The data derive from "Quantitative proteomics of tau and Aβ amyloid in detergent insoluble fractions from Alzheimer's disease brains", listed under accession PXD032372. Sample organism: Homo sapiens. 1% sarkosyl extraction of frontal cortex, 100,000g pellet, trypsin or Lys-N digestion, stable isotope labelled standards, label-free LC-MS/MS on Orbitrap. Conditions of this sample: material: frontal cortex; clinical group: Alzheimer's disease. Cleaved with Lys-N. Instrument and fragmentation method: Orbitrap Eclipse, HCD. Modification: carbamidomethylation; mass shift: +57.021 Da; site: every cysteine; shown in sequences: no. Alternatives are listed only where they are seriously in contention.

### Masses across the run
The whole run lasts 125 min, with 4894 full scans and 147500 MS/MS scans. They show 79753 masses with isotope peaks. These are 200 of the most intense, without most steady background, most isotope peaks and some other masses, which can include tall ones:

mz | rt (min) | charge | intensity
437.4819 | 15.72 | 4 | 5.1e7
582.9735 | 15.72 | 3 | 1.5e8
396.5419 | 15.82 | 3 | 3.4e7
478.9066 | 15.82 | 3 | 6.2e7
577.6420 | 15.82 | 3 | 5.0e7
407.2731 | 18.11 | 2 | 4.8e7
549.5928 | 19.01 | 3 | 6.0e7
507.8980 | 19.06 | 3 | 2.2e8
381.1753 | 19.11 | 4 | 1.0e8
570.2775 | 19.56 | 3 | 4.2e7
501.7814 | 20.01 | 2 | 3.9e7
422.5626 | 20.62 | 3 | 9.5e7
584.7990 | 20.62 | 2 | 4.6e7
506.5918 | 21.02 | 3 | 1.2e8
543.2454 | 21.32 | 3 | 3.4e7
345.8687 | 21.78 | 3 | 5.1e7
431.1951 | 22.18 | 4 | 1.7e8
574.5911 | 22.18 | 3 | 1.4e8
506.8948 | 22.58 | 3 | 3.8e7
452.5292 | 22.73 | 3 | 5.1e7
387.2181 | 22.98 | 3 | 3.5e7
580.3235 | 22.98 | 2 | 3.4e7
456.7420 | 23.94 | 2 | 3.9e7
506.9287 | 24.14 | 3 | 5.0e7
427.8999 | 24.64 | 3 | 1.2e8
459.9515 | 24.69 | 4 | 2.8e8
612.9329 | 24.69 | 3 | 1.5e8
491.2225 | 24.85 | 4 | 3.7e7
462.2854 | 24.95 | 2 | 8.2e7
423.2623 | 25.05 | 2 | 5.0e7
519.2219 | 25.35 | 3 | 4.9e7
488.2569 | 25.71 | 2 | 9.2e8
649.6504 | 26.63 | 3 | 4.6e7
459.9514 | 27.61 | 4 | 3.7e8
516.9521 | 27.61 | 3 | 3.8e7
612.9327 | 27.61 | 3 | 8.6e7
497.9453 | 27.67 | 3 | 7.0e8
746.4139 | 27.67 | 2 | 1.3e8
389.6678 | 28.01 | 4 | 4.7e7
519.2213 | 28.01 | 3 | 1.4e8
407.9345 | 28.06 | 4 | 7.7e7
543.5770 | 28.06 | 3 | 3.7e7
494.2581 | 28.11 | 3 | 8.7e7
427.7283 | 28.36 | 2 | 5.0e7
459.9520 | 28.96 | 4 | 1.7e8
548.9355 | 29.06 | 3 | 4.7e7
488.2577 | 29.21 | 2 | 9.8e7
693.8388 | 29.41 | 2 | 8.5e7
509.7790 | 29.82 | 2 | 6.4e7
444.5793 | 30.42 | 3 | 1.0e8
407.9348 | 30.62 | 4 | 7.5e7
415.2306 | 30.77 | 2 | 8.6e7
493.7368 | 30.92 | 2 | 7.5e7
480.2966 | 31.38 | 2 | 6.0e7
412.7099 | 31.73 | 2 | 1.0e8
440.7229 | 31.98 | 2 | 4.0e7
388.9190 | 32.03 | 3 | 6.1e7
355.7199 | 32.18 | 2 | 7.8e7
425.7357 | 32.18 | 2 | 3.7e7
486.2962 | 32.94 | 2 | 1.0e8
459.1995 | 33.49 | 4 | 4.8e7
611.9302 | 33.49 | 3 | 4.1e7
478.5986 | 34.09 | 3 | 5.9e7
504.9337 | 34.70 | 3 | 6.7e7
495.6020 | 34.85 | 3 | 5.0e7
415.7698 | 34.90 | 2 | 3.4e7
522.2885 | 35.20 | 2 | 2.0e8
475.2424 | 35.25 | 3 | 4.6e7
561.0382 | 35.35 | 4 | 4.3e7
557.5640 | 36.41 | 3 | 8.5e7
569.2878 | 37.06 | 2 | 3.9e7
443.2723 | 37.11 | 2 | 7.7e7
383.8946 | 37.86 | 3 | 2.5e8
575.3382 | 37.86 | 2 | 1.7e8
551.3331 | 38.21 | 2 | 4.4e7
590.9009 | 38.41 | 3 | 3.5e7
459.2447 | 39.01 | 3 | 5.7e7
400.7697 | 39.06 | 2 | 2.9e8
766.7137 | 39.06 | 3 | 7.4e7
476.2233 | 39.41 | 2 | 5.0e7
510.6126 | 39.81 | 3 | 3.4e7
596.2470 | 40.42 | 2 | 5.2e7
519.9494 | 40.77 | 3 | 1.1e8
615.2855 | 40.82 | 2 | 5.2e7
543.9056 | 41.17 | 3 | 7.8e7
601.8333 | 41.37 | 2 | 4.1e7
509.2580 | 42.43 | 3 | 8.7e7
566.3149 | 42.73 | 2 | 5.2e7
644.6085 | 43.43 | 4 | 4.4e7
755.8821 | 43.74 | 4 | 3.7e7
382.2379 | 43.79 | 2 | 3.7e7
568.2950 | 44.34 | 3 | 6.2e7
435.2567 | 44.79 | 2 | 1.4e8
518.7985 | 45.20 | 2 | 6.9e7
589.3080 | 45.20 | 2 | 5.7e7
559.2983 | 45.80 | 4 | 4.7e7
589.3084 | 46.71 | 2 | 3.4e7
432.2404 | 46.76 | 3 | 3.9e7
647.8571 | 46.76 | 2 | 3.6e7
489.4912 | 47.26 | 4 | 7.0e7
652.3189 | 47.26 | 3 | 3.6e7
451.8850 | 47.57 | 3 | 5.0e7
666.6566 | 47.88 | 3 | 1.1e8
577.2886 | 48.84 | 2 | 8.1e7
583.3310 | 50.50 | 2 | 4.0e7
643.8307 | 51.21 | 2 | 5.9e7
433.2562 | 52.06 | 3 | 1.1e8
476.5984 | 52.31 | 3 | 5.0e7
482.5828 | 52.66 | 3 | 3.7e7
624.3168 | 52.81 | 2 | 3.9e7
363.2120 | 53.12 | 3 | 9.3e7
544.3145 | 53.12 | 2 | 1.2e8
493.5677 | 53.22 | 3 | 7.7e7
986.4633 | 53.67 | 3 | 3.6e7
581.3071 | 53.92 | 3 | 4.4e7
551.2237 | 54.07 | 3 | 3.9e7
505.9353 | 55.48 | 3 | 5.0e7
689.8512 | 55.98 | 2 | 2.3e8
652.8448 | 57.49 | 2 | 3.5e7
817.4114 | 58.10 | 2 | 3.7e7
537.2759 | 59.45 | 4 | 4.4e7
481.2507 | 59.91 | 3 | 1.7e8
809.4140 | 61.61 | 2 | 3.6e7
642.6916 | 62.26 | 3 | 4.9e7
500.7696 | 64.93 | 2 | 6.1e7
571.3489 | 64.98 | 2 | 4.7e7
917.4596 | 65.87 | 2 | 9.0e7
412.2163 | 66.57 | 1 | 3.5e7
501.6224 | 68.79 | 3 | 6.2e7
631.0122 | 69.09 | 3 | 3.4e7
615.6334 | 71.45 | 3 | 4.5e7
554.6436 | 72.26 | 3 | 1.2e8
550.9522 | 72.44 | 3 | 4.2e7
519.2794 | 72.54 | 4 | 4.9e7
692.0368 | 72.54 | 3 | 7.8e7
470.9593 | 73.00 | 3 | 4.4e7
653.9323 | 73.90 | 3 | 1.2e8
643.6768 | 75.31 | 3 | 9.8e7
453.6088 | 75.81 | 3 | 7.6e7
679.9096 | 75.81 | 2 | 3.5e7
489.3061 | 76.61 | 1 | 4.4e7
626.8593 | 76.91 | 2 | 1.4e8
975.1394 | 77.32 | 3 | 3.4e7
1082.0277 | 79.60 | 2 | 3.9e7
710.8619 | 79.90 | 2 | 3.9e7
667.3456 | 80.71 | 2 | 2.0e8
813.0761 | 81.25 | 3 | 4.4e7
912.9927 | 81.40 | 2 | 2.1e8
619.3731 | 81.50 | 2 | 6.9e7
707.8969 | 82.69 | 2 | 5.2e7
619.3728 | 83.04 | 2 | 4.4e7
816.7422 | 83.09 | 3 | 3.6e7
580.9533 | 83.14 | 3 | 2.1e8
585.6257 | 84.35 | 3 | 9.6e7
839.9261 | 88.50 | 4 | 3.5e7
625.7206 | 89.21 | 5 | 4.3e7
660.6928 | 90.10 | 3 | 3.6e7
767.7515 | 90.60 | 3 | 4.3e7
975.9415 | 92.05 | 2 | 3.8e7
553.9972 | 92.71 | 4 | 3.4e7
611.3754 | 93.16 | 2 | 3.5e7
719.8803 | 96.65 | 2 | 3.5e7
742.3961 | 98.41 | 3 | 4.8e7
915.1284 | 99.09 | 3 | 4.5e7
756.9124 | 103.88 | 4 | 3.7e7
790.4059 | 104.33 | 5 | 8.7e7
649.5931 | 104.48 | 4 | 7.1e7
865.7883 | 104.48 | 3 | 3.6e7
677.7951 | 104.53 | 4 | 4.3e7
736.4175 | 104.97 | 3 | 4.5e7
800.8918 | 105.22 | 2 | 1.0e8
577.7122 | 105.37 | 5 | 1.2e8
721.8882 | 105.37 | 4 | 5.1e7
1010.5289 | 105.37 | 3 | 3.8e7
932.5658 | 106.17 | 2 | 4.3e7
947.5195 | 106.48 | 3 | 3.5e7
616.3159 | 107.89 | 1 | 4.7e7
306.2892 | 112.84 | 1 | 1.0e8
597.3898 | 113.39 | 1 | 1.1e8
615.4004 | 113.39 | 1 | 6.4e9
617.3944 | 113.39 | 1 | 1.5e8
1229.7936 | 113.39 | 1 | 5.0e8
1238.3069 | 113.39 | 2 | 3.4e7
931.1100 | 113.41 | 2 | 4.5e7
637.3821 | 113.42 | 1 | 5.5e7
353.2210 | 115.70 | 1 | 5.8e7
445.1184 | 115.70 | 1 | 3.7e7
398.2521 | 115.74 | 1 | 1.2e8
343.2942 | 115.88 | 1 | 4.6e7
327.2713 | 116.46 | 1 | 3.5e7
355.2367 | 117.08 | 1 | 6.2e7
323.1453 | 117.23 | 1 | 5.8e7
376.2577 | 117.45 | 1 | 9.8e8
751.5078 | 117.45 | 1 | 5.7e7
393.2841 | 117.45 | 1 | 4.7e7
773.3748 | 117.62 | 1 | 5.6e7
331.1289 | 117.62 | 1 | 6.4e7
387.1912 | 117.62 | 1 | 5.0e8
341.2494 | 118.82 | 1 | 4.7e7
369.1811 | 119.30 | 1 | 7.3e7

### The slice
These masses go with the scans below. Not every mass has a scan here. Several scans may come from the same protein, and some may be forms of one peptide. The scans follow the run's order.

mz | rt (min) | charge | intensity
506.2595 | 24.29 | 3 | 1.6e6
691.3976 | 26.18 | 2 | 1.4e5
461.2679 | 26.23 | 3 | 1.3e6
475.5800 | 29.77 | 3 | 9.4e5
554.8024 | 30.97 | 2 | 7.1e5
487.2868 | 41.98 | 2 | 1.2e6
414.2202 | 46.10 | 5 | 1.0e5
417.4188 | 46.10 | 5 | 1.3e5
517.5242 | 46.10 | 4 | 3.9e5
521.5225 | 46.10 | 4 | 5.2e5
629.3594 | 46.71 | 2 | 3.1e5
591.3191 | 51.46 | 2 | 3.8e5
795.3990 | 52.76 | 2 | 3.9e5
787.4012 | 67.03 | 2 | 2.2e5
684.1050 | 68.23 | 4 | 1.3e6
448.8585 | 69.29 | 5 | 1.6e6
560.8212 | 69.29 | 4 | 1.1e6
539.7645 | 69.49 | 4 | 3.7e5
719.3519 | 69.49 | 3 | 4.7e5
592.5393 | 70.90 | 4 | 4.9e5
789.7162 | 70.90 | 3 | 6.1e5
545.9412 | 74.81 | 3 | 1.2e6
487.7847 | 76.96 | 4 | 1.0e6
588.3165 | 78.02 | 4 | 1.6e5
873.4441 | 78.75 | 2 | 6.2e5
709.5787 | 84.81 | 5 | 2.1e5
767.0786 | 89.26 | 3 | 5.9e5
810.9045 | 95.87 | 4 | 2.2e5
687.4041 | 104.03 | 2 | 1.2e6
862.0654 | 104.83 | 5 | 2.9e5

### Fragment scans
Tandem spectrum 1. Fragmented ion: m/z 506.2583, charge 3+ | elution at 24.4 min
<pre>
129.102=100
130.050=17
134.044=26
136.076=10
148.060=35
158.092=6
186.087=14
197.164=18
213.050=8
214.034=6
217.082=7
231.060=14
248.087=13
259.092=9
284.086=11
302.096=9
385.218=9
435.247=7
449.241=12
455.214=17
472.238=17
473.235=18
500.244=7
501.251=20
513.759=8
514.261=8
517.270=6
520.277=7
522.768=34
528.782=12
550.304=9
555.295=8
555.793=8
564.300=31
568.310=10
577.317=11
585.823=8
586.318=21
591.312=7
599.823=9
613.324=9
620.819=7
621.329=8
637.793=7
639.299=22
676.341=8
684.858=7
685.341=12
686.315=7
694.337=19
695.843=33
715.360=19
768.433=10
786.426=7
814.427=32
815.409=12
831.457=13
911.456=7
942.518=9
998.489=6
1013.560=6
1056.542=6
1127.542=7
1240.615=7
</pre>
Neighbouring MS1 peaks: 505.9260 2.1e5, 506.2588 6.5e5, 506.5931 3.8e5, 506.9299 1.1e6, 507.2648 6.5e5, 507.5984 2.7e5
Proposed sequence: KSQELEVKNAAAND
Confidence in the match: very strong, 99%
Also possible: -
Source protein: Cytoplasmic dynein 1 heavy chain 1 (DYNC1H1, Q14204)
Interpreted peaks: y(10)(2+) (522.768), b(7) (814.427), b(10)(2+) (564.300), y(1) (134.044), b(5) (586.318), b(6) (715.360), b(4) (473.235), y(2)-NH3 (231.060), y(2) (248.087), b(9)(2+) (528.782), b(5)-H2O (568.310), b(11)(2+) (599.823), int(KNAA) (385.218), b(8) (942.518), y(3)-NH3 (302.096), y(10)-H2O(2+) isotope (514.261), y(10)-H2O(2+) (513.759), b(10)-NH3(2+) (555.793), b(10)-H2O(2+) (555.295), b(11)-NH3(2+) (591.312), b(9)-NH3(2+) (520.277)

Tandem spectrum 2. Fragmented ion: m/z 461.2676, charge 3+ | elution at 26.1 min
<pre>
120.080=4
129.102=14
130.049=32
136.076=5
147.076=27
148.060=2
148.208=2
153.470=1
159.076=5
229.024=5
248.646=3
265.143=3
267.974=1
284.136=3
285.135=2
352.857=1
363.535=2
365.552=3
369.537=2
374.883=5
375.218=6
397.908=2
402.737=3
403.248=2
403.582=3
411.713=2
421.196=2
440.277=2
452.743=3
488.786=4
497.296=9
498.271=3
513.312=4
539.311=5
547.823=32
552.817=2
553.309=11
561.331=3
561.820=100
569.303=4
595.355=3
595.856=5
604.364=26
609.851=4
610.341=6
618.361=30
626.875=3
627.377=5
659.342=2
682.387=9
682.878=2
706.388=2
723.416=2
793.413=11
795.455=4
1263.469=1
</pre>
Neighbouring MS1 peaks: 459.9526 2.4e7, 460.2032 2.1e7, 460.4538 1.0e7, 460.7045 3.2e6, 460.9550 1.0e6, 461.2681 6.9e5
Proposed sequence: KRVEPLRNELQ
Confidence in the match: very strong, 99%
Also possible: -
Source protein: Cytoplasmic dynein 1 heavy chain 1 (DYNC1H1, Q14204)
Interpreted peaks: b(9)(2+) (561.820), y(1)-NH3 (130.049), b(10)(2+) (618.361), y(1) (147.076), b(9)-NH3(2+) (553.309), b(8)(2+) (497.296), b(4) (513.312), b(8)-NH3(2+) (488.786), b(10)-NH3(2+) (609.851), b(4)-NH3(2+) (248.646), b(7)(2+) (440.277), y(5) (659.342), b(9)-H2O(2+) (552.817)

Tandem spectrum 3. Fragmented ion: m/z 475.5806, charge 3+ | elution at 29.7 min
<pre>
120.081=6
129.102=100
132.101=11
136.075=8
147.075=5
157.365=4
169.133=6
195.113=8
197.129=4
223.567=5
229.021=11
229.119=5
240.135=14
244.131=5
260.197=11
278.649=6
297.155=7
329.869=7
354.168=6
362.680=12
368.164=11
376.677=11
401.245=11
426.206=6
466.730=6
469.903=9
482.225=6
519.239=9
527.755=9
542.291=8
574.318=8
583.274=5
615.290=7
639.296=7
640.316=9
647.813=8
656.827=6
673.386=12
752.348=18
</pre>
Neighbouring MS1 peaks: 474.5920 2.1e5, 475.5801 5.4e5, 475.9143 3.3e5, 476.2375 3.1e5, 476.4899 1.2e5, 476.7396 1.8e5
Proposed sequence: KGWENHVEGQKL
Confidence in the match: very strong, 99%
Also possible: -
Source protein: Cytoplasmic dynein 1 heavy chain 1 (DYNC1H1, Q14204)
Interpreted peaks: b(6) (752.348), y(6) (673.386), y(2) (260.197), b(6)(2+) (376.677), y(1) (132.101), b(6)-NH3(2+) (368.164), y(11)-NH3(2+) (640.316), b(9)(2+) (519.239), prec-NH3(3+) (469.903), y(5) (574.318), b(5) (615.290), b(8)-NH3(2+) (482.225), b(7)(2+) (426.206), b(10)(2+) (583.274)

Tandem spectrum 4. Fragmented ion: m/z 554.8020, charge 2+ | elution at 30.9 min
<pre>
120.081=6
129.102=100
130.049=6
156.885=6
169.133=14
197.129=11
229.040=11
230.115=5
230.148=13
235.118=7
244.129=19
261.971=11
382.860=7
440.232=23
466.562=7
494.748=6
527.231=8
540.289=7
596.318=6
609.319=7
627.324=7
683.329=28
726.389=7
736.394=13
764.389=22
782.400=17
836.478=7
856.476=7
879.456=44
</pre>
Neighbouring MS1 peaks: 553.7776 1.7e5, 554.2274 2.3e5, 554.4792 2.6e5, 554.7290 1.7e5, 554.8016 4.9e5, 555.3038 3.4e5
Proposed sequence: KTPVSITEHP
Confidence in the match: strong, 90%
Also possible: -
Source protein: Cytoplasmic dynein 1 heavy chain 1 (DYNC1H1, Q14204)
Interpreted peaks: y(8) (879.456), y(6) (683.329), y(8)(2+) (440.232), y(7)-H2O (764.389), y(7) (782.400), b(2) (230.148), b(8) (856.476), y(2)-H2O (235.118)

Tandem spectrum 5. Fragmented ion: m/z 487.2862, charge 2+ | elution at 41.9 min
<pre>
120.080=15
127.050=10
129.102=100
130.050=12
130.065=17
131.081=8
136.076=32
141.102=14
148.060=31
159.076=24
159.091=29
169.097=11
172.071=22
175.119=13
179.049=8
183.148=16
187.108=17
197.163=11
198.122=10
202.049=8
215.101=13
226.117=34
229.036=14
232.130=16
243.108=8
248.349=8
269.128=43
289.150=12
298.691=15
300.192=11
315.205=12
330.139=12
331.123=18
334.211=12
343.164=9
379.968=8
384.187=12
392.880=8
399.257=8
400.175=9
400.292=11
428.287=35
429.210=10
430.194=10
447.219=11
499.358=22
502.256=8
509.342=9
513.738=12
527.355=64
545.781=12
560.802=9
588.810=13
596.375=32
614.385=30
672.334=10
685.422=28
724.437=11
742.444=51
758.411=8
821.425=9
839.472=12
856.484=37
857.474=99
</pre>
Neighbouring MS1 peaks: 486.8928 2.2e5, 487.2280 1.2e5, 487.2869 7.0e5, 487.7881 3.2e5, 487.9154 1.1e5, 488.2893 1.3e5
Proposed sequence: KSVLVSAGNV
Confidence in the match: very strong, 99%
Also possible: -
Source protein: Cytoplasmic dynein 1 heavy chain 1 (DYNC1H1, Q14204)
Interpreted peaks: b(5) (527.355), b(8) (742.444), b(9) (856.484), b(4) (428.287), b(6)-H2O (596.375), b(6) (614.385), b(7) (685.422), a(5) (499.358), y(2) (232.130), b(6)-H2O(2+) (298.691), y(2)-NH3 (215.101), b(7)-H2O(2+) (334.211), int(SAGN) (330.139), y(3) (289.150), b(3) (315.205), a(4) (400.292), y(5) (447.219), b(8)-H2O (724.437), int(SVL) (300.192), y(5)-H2O (429.210), y(5)-NH3 (430.194), b(2)-H2O (198.122), y(4)-NH3 (343.164), b(5)-H2O (509.342), int(AGN) (243.108), int(SVLV) (399.257)

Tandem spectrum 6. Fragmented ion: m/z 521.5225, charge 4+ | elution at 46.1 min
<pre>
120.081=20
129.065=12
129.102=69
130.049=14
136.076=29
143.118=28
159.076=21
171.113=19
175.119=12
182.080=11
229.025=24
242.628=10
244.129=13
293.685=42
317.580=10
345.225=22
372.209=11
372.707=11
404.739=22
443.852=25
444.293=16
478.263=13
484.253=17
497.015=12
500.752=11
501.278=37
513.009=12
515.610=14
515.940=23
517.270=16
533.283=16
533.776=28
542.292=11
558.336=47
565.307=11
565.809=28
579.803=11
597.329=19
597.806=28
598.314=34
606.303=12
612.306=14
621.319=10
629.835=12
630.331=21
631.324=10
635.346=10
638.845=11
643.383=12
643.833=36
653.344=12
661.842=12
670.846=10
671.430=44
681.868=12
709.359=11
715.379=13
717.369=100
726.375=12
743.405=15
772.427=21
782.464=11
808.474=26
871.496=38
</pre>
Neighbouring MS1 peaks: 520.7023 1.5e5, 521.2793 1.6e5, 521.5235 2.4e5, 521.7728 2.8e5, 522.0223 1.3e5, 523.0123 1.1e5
Proposed sequence: KRSELEEQQM(+15.99)HLNVGLR
Confidence in the match: very strong, 99%
Also possible: -
Source protein: Cytoplasmic dynein 1 heavy chain 1 (DYNC1H1, Q14204)
Interpreted peaks: y(5) (558.336), y(6) (671.430), b(4) (501.278), y(10)-NH3(2+) isotope (598.314), y(9)-NH3(2+) (533.776), y(10)-NH3(2+) (597.806), y(7) (808.474), y(7)(2+) (404.739), y(3) (345.225), b(5)-NH3 (597.329), b(4)-NH3 (484.253), y(4) (444.293), prec-NH3(4+) (517.270), b(6) (743.405), y(8)(2+) (478.263), y(11)-H2O(2+) (661.842), b(6)-NH3 (726.375), y(1) (175.119), b(8)(2+) (500.752), y(11)-CH4SO(2+) (638.845), b(6)(2+) (372.209), y(9)(2+) (542.292), y(11)(2+) (670.846), b(4)-NH3(2+) (242.628)

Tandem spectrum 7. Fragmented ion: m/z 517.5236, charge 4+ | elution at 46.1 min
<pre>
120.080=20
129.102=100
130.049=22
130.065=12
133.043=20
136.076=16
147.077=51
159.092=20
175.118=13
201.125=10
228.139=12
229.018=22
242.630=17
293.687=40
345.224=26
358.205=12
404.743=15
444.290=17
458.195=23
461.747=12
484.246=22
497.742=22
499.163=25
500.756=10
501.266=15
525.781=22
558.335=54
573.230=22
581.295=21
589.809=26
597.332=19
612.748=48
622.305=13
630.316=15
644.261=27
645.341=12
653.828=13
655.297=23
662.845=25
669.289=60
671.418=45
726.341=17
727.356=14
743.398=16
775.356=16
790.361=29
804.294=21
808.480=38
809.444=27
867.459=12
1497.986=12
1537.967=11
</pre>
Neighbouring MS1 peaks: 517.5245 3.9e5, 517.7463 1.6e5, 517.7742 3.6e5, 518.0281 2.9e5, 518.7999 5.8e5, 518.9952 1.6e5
Relative to scan 6, the neutral mass is about 16.00 Da lighter. Shared peaks include scan 6's b(8)(2+), y(1), y(3), y(4), y(5), y(6), y(7) and y(7)(2+). Moved by the same mass, divided by the ion's charge: scan 6's y(11)(2+) to 662.845.
Proposed sequence: KRSELEEQQMHLNVGLR
Confidence in the match: very strong, 99%
Also possible: -
Source protein: Cytoplasmic dynein 1 heavy chain 1 (DYNC1H1, Q14204)
Interpreted peaks: y(5) (558.335), y(6) (671.418), y(7) (808.480), y(3) (345.224), y(10)-NH3(2+) (589.809), y(11)(2+) (662.845), y(9)-NH3(2+) (525.781), b(4)-NH3 (484.246), b(5)-NH3 (597.332), b(4)-NH3(2+) (242.630), y(4) (444.290), b(6) (743.398), y(7)(2+) (404.743), b(10)(2+) (630.316), y(12)(2+) (727.356), y(11)-H2O(2+) (653.828), y(1) (175.118), y(8)-NH3(2+) (461.747), b(8)(2+) (500.756)

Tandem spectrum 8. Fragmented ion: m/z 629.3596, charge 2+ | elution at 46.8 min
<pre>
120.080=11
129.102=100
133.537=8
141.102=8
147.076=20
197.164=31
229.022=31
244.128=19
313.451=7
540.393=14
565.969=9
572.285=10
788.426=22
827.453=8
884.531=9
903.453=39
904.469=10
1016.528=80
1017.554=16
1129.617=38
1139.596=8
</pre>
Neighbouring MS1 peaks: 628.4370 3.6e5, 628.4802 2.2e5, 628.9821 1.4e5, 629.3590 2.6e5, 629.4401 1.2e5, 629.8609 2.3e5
Proposed sequence: KIIDSVRGELQ
Confidence in the match: very strong, 99%
Also possible: -
Source protein: Cytoplasmic dynein 1 heavy chain 1 (DYNC1H1, Q14204)
Interpreted peaks: y(9) (1016.528), y(8) (903.453), y(10) (1129.617), y(7) (788.426), y(1) (147.076)

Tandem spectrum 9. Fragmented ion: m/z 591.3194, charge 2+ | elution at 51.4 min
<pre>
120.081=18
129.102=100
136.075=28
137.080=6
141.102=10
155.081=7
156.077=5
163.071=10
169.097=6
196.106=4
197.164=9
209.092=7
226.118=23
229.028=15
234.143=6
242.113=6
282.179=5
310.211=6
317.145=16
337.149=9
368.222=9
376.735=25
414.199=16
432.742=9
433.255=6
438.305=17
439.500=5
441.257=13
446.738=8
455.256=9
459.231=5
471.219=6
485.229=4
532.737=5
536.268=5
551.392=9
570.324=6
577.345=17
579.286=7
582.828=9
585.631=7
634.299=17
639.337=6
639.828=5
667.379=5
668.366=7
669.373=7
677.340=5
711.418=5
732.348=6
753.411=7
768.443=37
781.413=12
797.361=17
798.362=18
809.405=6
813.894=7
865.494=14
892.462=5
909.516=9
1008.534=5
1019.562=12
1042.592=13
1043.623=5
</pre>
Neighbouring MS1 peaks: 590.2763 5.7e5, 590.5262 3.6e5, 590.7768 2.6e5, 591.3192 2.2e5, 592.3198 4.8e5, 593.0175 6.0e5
Proposed sequence: KPLVLCGPPGSG
Confidence in the match: very strong, 99%
Also possible: -
Source protein: Cytoplasmic dynein 1 heavy chain 1 (DYNC1H1, Q14204)
Interpreted peaks: b(7) (768.443), b(4) (438.305), y(5) (414.199), y(4) (317.145), b(8) (865.494), b(10) (1019.562), y(2) (163.071), b(5) (551.392), b(8)(2+) (433.255), int(PGS) (242.113), int(PLV) (310.211), y(6) (471.219), b(6) (711.418)

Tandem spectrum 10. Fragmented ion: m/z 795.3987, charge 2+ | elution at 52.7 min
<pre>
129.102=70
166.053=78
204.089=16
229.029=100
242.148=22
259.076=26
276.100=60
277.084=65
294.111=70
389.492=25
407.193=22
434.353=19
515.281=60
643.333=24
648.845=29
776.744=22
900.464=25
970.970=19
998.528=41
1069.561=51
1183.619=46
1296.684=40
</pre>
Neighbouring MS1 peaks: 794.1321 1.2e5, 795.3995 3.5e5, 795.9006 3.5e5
Proposed sequence: KDSAIQQQVANLQM(+15.99)
Confidence in the match: very strong, 99%
Also possible: -
Source protein: Cytoplasmic dynein 1 heavy chain 1 (DYNC1H1, Q14204)
Interpreted peaks: y(1) (166.053), y(2) (294.111), y(2)-NH3 (277.084), y(2)-H2O (276.100), b(5) (515.281), b(10) (1069.561), b(11) (1183.619), b(9) (998.528), b(12) (1296.684), b(12)(2+) (648.845), b(6) (643.333), int(IQ) (242.148), y(3) (407.193)

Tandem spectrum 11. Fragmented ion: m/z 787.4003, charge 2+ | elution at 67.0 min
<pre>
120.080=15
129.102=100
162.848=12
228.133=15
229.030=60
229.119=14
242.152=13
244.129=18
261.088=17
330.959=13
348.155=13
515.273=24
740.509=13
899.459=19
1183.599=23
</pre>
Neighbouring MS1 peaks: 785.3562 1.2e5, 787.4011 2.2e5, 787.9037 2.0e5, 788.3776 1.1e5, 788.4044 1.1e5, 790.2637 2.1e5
Proposed sequence: KDSAIQQQVANLQM
Confidence in the match: strong, 90%
Also possible: -
Source protein: Cytoplasmic dynein 1 heavy chain 1 (DYNC1H1, Q14204)
Interpreted peaks: b(5) (515.273), b(11) (1183.599), b(8) (899.459), b(2) (244.129), y(2)-NH3 (261.088)

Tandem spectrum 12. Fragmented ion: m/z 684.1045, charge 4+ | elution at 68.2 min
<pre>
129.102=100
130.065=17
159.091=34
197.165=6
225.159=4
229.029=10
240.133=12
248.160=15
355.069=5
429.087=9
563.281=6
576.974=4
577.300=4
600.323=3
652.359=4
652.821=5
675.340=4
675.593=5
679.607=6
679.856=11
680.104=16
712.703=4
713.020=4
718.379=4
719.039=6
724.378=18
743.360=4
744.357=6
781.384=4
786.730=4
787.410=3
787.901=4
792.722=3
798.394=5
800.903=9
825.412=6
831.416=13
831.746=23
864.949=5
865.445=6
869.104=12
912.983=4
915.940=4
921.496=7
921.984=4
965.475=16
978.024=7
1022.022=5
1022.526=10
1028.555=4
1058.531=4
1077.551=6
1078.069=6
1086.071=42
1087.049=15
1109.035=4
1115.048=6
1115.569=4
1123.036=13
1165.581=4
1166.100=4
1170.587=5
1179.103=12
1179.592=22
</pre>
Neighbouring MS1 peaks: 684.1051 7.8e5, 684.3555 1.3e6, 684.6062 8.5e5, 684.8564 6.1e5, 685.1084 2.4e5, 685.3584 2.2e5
Proposed sequence: KIVQEDRAVESRTTDLLTDWEKT
Confidence in the match: very strong, 99%
Also possible: -
Source protein: Cytoplasmic dynein 1 heavy chain 1 (DYNC1H1, Q14204)
Interpreted peaks: b(19)(2+) (1086.071), Imm-W (159.091), y(21)(3+) isotope (831.746), b(19)(3+) (724.378), prec-NH3(4+) isotope (680.104), y(2) (248.160), y(21)(3+) (831.416), b(20)(2+) (1179.103), y(22)(3+) (869.104), prec-NH3(4+) (679.856), b(17)(2+) (978.024), b(16)(2+) (921.496), prec-H2O(4+) (679.607), b(19)-NH3(2+) (1077.551), y(4) (563.281), b(15)(2+) isotope (865.445), b(15)(2+) (864.949), y(11)-H2O(2+) (652.821), y(20)(3+) (798.394), b(20)-NH3(2+) (1170.587), y(18)(3+) (712.703), b(16)-NH3(2+) (912.983), b(15)(3+) (576.974), b(17)(3+) (652.359), b(2)-NH3 (225.159), b(18)(2+) (1028.555)

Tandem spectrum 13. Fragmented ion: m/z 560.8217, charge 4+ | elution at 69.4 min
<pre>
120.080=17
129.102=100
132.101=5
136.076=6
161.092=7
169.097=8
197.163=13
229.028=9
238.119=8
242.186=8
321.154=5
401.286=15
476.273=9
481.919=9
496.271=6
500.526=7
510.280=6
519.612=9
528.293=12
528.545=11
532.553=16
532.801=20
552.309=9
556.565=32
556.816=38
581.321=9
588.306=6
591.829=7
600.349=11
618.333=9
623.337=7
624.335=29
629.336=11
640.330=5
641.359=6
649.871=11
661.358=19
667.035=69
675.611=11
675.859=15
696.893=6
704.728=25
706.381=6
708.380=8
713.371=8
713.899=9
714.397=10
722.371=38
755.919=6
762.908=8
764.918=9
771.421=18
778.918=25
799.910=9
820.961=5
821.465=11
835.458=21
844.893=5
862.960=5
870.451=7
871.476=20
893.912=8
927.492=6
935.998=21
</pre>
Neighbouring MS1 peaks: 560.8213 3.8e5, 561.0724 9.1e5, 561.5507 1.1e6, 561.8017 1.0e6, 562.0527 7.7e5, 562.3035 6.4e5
Proposed sequence: KIKETVDQVEELRRDLRI
Confidence in the match: very strong, 99%
Also possible: -
Source protein: Cytoplasmic dynein 1 heavy chain 1 (DYNC1H1, Q14204)
Interpreted peaks: y(16)(3+) (667.035), prec-NH3(4+) isotope (556.816), prec-NH3(4+) (556.565), y(15)(3+) (624.335), y(17)(3+) (704.728), y(15)(2+) (935.998), y(14)(2+) (871.476), y(12)(2+) (771.421), y(3) (401.286), y(10)(2+) (649.871), y(9)(2+) (600.349), y(11)(2+) isotope (714.397), y(11)(3+) (476.273), y(14)(3+) (581.321), y(11)(2+) (713.899), b(2) (242.186), y(12)-NH3(2+) (762.908), y(9)-NH3(2+) (591.829), y(16)(4+) (500.526), y(15)-NH3(2+) (927.492), y(10)-NH3(2+) (641.359), y(14)-NH3(2+) (862.960), y(13)(2+) (820.961), y(1) (132.101)

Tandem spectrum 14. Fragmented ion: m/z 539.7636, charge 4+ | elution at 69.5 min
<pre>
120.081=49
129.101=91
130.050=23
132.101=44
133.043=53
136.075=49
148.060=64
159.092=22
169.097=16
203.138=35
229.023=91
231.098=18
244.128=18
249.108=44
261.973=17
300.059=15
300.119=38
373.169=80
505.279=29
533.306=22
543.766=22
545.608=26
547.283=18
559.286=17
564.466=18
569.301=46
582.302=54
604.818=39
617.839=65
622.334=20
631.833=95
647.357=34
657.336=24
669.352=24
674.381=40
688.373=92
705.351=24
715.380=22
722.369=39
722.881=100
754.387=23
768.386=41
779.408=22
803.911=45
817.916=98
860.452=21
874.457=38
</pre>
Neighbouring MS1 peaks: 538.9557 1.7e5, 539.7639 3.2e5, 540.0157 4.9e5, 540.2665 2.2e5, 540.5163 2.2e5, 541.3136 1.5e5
Proposed sequence: KEDPRSFYERGVAVLCTE
Confidence in the match: strong, 90%
Also possible: -
Source protein: Cytoplasmic dynein 1 heavy chain 1 (DYNC1H1, Q14204)
Interpreted peaks: b(14)(2+) (817.916), b(3) (373.169), y(1) (148.060), Imm-C(cam) (133.043), Imm-F (120.081), Imm-Y (136.075), y(2) (249.108), b(13)(2+) (768.386), b(15)(2+) (874.457), b(14)(3+) (545.608), y(1)-H2O (130.050), y(2)-H2O (231.098)

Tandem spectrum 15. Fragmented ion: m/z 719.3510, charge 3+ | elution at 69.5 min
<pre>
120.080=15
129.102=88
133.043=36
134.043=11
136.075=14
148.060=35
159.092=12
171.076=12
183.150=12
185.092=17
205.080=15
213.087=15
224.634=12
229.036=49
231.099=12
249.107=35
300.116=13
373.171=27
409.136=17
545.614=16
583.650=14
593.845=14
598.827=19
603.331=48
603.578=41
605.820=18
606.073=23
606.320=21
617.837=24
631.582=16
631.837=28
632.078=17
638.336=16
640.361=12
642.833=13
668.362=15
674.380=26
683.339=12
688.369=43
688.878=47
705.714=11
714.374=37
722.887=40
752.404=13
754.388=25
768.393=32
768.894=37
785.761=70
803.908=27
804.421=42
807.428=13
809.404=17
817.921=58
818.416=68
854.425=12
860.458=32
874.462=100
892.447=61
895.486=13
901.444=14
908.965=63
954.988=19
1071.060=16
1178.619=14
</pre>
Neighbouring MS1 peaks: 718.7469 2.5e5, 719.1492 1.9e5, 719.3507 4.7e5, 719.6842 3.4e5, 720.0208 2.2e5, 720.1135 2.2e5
The same neutral mass as scan 14, at another charge and at about the same time. Recurring here: scan 14's b(3), b(13)(2+), b(14)(2+), b(15)(2+), y(1) and y(2).
Proposed sequence: KEDPRSFYERGVAVLCTE
Confidence in the match: strong, 90%
Also possible: -
Source protein: Cytoplasmic dynein 1 heavy chain 1 (DYNC1H1, Q14204)
Interpreted peaks: b(15)(2+) (874.462), b(14)(2+) isotope (818.416), y(15)(2+) (892.447), b(14)(2+) (817.921), b(13)(2+) isotope (768.894), Imm-C(cam) (133.043), y(2) (249.107), y(1) (148.060), b(13)(2+) (768.393), b(3) (373.171), b(14)-NH3(2+) (809.404), y(3) (409.136), Imm-F (120.080), Imm-Y (136.075), y(2)-H2O (231.099), b(11)(2+) (683.339)

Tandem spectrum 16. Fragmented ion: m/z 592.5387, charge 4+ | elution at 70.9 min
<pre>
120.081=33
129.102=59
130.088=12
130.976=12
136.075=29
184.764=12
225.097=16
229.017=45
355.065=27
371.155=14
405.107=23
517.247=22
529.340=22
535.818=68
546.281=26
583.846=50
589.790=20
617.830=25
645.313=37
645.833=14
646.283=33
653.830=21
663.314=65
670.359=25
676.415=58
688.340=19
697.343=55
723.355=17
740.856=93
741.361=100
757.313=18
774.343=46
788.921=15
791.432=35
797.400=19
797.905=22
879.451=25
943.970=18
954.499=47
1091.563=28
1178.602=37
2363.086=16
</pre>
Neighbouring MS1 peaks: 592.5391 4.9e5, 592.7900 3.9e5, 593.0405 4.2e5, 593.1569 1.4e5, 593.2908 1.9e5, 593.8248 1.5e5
Proposed sequence: KLCDEQLSSQSHYDFGLRAL
Confidence in the match: very strong, 99%
Also possible: -
Source protein: Cytoplasmic dynein 1 heavy chain 1 (DYNC1H1, Q14204)
Interpreted peaks: y(13)(2+) isotope (741.361), y(13)(2+) (740.856), y(6) (676.415), y(12)(2+) (697.343), y(8) (954.499), b(6) (774.343), y(10) (1178.602), y(11)-NH3(2+) (645.313), y(7) (791.432), Imm-F (120.081), b(5) (646.283), Imm-Y (136.075), y(9) (1091.563), y(9)(2+) (546.281), int(CDE) (405.107), y(14)(2+) isotope (797.905), y(5) (529.340), b(4) (517.247), y(11)(2+) (653.830), y(10)(2+) (589.790), y(14)(2+) (797.400), y(12)-H2O(2+) (688.340), b(6)-NH3 (757.313), int(SH) (225.097)

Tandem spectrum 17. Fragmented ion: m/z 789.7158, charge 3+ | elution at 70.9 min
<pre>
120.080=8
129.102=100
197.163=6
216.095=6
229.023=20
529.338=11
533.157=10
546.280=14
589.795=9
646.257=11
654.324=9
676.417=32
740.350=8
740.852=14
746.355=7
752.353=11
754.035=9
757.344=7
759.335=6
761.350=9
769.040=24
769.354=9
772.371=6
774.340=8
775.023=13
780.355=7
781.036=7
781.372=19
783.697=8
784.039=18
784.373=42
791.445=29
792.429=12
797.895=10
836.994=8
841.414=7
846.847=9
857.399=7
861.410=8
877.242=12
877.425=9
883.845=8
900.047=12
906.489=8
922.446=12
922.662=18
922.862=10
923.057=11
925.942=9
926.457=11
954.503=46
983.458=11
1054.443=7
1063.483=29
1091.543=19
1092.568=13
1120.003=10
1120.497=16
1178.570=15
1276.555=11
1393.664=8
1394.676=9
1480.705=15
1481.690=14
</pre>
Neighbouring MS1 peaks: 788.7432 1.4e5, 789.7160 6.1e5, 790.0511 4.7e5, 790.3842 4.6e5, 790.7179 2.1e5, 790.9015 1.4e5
The same neutral mass as scan 16, in a different charge state and at about the same time. Recurring here: scan 16's y(5), y(6), y(7), y(8), y(9), y(9)(2+), y(10)(2+) and y(13)(2+).
Proposed sequence: KLCDEQLSSQSHYDFGLRAL
Confidence in the match: very strong, 99%
Also possible: -
Source protein: Cytoplasmic dynein 1 heavy chain 1 (DYNC1H1, Q14204)
Interpreted peaks: y(8) (954.503), prec-NH3(3+) isotope (784.373), y(6) (676.417), y(7) (791.445), y(18)(2+) (1063.483), y(9) (1091.543), prec-NH3(3+) (784.039), y(19)(2+) isotope (1120.497), y(10) (1178.570), y(13) (1480.705), y(13)(2+) (740.852), y(9)(2+) (546.280), y(17)(2+) (983.458), y(5) (529.338), b(11) (1276.555), int(CDEQ) (533.157), y(19)(2+) (1120.003), y(16)(2+) (925.942), y(12) isotope (1394.676), y(10)(2+) (589.795), b(6) (774.340), Imm-F (120.080), y(12) (1393.664), y(15)(2+) (861.410), prec-H2O(3+) (783.697), b(13)-NH3(2+) (780.355)

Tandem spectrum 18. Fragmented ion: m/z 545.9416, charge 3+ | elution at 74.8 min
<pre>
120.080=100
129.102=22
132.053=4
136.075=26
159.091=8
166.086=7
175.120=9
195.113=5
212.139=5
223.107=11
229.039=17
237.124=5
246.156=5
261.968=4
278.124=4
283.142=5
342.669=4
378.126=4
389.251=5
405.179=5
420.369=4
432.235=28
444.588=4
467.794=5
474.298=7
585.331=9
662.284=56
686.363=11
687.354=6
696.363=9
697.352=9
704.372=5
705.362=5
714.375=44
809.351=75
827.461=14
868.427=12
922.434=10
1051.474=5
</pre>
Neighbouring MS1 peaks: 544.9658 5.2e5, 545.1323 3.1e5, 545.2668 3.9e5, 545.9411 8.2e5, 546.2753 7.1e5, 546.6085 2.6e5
Proposed sequence: KLNTQEIFDDWAR
Confidence in the match: very strong, 99%
Also possible: -
Source protein: Cytoplasmic dynein 1 heavy chain 1 (DYNC1H1, Q14204)
Interpreted peaks: Imm-F (120.080), y(6) (809.351), y(5) (662.284), b(6) (714.375), y(3) (432.235), b(7) (827.461), y(7) (922.434), y(1) (175.120), b(6)-NH3 (697.352), b(5) (585.331), b(6)-H2O (696.363), Imm-W (159.091), y(8) (1051.474), y(2) (246.156), y(6)(2+) (405.179), int(FDD) (378.126)

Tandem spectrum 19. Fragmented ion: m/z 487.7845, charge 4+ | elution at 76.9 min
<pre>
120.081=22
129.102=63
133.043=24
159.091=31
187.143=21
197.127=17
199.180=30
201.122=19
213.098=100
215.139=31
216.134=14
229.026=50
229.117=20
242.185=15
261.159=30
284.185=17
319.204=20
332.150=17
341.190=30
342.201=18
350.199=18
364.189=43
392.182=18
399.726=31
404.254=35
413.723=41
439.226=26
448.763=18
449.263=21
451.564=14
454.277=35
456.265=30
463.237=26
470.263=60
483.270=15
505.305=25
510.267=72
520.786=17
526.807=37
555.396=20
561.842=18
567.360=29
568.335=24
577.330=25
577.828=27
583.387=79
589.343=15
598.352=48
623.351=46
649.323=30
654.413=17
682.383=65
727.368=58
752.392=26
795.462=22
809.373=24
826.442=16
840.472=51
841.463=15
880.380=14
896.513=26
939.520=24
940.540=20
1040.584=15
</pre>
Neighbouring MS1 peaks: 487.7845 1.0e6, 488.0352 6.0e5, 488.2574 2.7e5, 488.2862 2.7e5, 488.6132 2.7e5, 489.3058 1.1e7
Proposed sequence: KRESPEVLLTLDILKHG
Confidence in the match: very strong, 99%
Also possible: -
Source protein: Cytoplasmic dynein 1 heavy chain 1 (DYNC1H1, Q14204)
Interpreted peaks: y(2) (213.098), y(6) (682.383), b(8)(2+) (470.263), b(6) (727.368), b(6)(2+) (364.189), b(7)(2+) (413.723), b(9)(2+) (526.807), y(4) (454.277), y(3) (341.190), y(5) (567.360), b(10)(2+) isotope (577.828), y(8) (896.513), y(9)(2+) (505.305), b(10)(2+) (577.330), b(10)-H2O(2+) (568.335), b(8) (939.520), y(7) (795.462), y(8)(2+) (448.763), y(10)(2+) (561.842), int(EVL) (342.201), y(5)(2+) (284.185), b(7) (826.442), b(4)-H2O (483.270)

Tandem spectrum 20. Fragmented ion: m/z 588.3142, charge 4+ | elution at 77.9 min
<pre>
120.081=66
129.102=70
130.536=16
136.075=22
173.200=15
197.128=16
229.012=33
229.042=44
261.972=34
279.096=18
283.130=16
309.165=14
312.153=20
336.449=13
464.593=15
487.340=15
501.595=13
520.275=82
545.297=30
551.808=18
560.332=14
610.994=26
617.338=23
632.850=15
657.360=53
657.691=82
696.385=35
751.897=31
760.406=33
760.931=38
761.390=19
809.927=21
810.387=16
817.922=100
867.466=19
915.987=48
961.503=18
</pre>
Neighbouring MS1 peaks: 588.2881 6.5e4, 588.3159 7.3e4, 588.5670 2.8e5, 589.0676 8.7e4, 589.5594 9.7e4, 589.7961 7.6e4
Proposed sequence: KDYIPVDQEELRDYVKARL
Confidence in the match: strong, 90%
Also possible: -
Source protein: Cytoplasmic dynein 1 heavy chain 1 (DYNC1H1, Q14204)
Interpreted peaks: y(13)(2+) (817.922), b(4) (520.275), y(15)(2+) (915.987), y(11)(2+) (696.385), y(12)(2+) (760.406), y(12)-NH3(2+) (751.897), y(15)(3+) (610.994), b(5) (617.338), Imm-Y (136.075), int(PVD) (312.153), y(14)(2+) (867.466), y(11)(3+) (464.593), y(4) (487.340), b(5)(2+) (309.165)

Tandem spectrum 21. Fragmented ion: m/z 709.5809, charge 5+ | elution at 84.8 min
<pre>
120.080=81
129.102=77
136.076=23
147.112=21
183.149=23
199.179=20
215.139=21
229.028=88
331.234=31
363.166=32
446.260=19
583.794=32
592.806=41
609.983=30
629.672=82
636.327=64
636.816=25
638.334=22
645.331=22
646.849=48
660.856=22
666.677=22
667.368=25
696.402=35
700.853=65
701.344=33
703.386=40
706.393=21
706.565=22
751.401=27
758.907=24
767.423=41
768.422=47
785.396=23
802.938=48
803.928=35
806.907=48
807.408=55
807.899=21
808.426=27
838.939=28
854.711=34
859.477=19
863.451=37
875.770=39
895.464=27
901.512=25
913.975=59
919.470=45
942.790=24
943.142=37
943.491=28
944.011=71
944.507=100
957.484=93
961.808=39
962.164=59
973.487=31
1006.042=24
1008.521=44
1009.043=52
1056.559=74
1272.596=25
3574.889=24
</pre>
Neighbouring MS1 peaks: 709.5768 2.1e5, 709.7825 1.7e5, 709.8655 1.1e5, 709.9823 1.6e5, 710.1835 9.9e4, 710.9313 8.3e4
Proposed sequence: KPVTGNLRPEEALQALTIYEGKFGRLKDDRE
Confidence in the match: strong, 90%
Also possible: -
Source protein: Cytoplasmic dynein 1 heavy chain 1 (DYNC1H1, Q14204)
Interpreted peaks: Imm-F (120.080), y(15)(2+) (913.975), y(13)(2+) isotope (807.408), b(12)(2+) (646.849), y(13)(2+) (806.907), b(15)(2+) (802.938), b(14)(2+) (767.423), b(13)(2+) (703.386), y(14)(2+) (863.451), y(19)(3+) (751.401), b(17)-NH3(2+) (901.512), y(17)(2+) (1006.042), b(14)-NH3(2+) (758.907), Imm-Y (136.076), y(11)(2+) (660.856), b(12)-NH3(2+) (638.334), b(16)(2+) (859.477)

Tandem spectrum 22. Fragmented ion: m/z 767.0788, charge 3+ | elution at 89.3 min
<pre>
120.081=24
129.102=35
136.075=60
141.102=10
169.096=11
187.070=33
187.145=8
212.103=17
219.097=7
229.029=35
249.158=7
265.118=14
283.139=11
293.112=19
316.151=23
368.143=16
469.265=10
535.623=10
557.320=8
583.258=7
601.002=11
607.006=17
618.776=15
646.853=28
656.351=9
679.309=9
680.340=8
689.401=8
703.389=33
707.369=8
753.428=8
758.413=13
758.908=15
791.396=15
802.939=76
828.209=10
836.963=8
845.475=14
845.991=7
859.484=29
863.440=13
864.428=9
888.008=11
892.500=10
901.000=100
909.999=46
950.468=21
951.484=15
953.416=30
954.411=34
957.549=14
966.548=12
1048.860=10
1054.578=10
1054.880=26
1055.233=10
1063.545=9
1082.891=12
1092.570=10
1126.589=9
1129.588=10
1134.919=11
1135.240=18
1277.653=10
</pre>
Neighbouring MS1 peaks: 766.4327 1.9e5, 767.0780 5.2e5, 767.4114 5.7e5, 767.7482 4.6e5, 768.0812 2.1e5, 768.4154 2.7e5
Against scan 21, this peptide measures about 1244.65 Da lighter. The peaks in common include that scan's b(12)(2+), b(13)(2+), b(15)(2+) and b(16)(2+).
Proposed sequence: KPVTGNLRPEEALQALTIYEG
Confidence in the match: strong, 90%
Also possible: -
Source protein: Cytoplasmic dynein 1 heavy chain 1 (DYNC1H1, Q14204)
Interpreted peaks: b(17)-H2O(2+) (901.000), b(15)(2+) (802.939), Imm-Y (136.075), b(17)(2+) (909.999), b(13)(2+) (703.389), y(2)-H2O (187.070), b(16)(2+) (859.484), b(12)(2+) (646.853), int(YE) (293.112), y(3) (368.143), b(14)-NH3(2+) (758.908), b(18)-H2O(2+) (957.549), int(YE-CO) (265.118), b(14)-H2O(2+) (758.413), b(18)(2+) (966.548)

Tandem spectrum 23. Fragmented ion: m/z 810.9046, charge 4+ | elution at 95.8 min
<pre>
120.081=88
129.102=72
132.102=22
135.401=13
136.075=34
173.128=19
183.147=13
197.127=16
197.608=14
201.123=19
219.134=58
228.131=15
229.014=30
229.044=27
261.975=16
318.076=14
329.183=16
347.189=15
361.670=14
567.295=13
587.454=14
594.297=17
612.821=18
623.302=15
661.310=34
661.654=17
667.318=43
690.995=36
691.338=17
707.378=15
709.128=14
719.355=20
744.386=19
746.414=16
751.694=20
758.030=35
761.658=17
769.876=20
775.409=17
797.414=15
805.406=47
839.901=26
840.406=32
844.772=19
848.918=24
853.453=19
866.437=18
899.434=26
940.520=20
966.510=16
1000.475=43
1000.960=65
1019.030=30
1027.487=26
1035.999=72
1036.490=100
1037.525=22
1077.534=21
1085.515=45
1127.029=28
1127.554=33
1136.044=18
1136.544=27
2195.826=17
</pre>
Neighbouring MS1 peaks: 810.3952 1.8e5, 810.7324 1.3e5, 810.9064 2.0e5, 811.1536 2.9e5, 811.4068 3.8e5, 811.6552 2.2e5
Proposed sequence: KSRQELEQHSVDTASTSDAVTFITYVQSL
Confidence in the match: strong, 90%
Also possible: -
Source protein: Cytoplasmic dynein 1 heavy chain 1 (DYNC1H1, Q14204)
Interpreted peaks: Imm-F (120.081), b(19)(2+) (1035.999), y(2) (219.134), b(14)(2+) (805.406), b(20)(2+) (1085.515), b(18)(3+) (667.318), b(18)(2+) (1000.475), b(19)(3+) (690.995), Imm-Y (136.075), b(21)-NH3(2+) (1127.554), b(15)-NH3(2+) (840.406), b(21)-H2O(2+) (1127.029), b(21)(2+) isotope (1136.544), b(19)-NH3(2+) (1027.487), b(16)(2+) (899.434), b(15)-H2O(2+) (839.901), b(15)(2+) (848.918), y(1) (132.102), b(12)(2+) (719.355), b(13)(2+) (769.876), b(7)-H2O (853.453), y(2)-H2O (201.123), b(21)(2+) (1136.044), y(3)-H2O (329.183), y(3) (347.189)

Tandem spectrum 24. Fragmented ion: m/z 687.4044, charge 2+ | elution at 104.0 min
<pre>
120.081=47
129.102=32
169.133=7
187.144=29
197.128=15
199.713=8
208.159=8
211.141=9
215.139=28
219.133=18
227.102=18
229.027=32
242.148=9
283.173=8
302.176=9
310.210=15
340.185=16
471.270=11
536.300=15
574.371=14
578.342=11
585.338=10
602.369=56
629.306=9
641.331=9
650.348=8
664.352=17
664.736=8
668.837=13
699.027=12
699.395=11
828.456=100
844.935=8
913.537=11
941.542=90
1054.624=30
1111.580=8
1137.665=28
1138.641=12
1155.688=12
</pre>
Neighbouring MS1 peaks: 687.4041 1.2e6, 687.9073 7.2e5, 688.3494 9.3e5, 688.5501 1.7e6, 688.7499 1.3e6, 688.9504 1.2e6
Proposed sequence: KVNFLPEIITLS
Confidence in the match: strong, 90%
Also possible: -
Source protein: Cytoplasmic dynein 1 heavy chain 1 (DYNC1H1, Q14204)
Interpreted peaks: b(7) (828.456), b(8) (941.542), b(5) (602.369), Imm-F (120.081), b(9) (1054.624), int(IT-CO) (187.144), int(IT) (215.139), b(10)-H2O (1137.665), int(PE) (227.102), y(2) (219.133), int(LPE) (340.185), int(IT-H2O) (197.128), a(5) (574.371), b(10) (1155.688), b(10)-NH3 (1138.641), b(8)(2+) (471.270), b(10)(2+) (578.342), b(5)-NH3 (585.338), b(2)-NH3 (211.141), y(3)-H2O (302.176)

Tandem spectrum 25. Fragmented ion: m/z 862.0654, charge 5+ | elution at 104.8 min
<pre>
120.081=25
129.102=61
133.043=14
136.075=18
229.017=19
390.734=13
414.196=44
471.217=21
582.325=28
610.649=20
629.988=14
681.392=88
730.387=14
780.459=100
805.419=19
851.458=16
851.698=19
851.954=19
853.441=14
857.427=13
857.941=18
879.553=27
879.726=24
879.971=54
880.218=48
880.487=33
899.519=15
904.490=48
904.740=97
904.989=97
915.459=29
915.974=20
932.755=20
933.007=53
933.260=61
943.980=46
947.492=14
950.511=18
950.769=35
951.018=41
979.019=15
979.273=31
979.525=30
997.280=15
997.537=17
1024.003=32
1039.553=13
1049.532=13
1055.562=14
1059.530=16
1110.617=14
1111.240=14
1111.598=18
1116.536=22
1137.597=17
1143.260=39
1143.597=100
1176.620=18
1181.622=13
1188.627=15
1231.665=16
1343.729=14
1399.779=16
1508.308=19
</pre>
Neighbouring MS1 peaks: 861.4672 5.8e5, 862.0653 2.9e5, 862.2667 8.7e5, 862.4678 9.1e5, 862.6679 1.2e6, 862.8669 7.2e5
Proposed sequence: KVAAPDVVVPTLDTVRHEALLYTWLAEHKPLVLCGPPGSG
Confidence in the match: weak, 60%
Also possible: -
Source protein: Cytoplasmic dynein 1 heavy chain 1 (DYNC1H1, Q14204), if the peptide is right
Interpreted peaks: b(8) (780.459), y(31)(3+) isotope (1143.597), b(7) (681.392), y(5) (414.196), y(31)(3+) (1143.260), b(6) (582.325), y(6) (471.217), Imm-Y (136.075), Imm-C(cam) (133.043), b(8)(2+) (390.734), y(12) (1181.622)

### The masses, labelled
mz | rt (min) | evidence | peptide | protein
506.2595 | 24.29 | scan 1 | KSQELEVKNAAAND | DYNC1H1
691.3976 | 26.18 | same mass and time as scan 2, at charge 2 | KRVEPLRNELQ | DYNC1H1
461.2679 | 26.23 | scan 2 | KRVEPLRNELQ | DYNC1H1
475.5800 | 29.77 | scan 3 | KGWENHVEGQKL | DYNC1H1
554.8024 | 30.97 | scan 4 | KTPVSITEHP | DYNC1H1
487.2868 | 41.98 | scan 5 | KSVLVSAGNV | DYNC1H1
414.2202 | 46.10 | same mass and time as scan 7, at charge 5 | KRSELEEQQMHLNVGLR | DYNC1H1
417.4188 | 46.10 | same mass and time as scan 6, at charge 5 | KRSELEEQQM(+15.99)HLNVGLR | DYNC1H1
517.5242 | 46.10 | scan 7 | KRSELEEQQMHLNVGLR | DYNC1H1
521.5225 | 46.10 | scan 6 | KRSELEEQQM(+15.99)HLNVGLR | DYNC1H1
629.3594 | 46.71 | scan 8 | KIIDSVRGELQ | DYNC1H1
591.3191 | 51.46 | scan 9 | KPLVLCGPPGSG | DYNC1H1
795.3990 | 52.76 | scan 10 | KDSAIQQQVANLQM(+15.99) | DYNC1H1
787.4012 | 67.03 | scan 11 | KDSAIQQQVANLQM | DYNC1H1
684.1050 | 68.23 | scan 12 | KIVQEDRAVESRTTDLLTDWEKT | DYNC1H1
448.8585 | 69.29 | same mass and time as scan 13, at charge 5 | KIKETVDQVEELRRDLRI | DYNC1H1
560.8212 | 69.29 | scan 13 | KIKETVDQVEELRRDLRI | DYNC1H1
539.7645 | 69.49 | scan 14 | KEDPRSFYERGVAVLCTE | DYNC1H1
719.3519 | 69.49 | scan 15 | KEDPRSFYERGVAVLCTE | DYNC1H1
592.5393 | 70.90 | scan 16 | KLCDEQLSSQSHYDFGLRAL | DYNC1H1
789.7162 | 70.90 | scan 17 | KLCDEQLSSQSHYDFGLRAL | DYNC1H1
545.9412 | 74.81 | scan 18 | KLNTQEIFDDWAR | DYNC1H1
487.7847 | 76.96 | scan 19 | KRESPEVLLTLDILKHG | DYNC1H1
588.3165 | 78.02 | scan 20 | KDYIPVDQEELRDYVKARL | DYNC1H1
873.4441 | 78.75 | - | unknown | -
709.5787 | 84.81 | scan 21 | KPVTGNLRPEEALQALTIYEGKFGRLKDDRE | DYNC1H1
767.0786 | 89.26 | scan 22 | KPVTGNLRPEEALQALTIYEG | DYNC1H1
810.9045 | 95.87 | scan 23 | KSRQELEQHSVDTASTSDAVTFITYVQSL | DYNC1H1
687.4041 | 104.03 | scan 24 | KVNFLPEIITLS | DYNC1H1
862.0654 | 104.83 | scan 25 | KVAAPDVVVPTLDTVRHEALLYTWLAEHKPLVLCGPPGSG (uncertain) | DYNC1H1, if the peptide is right

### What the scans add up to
- Scans 1, 2, 3, 4, 5, 6, 7, 8, 9, 10, 11, 12, 13, 14, 15, 16, 17, 18, 19, 20, 21, 22, 23 and 24: 20 peptides of Cytoplasmic dynein 1 heavy chain 1 (DYNC1H1, Q14204). These scans cover residues 291-307, 671-682, 692-704, 736-747, 1148-1176, 1228-1295, 1687-1696, 2074-2103, 2286-2296, 2589-2600, 2879-2897, 3190-3238, 3407-3417 and 4629-4646 of its 4646 residues. Scan 25 may belong here too.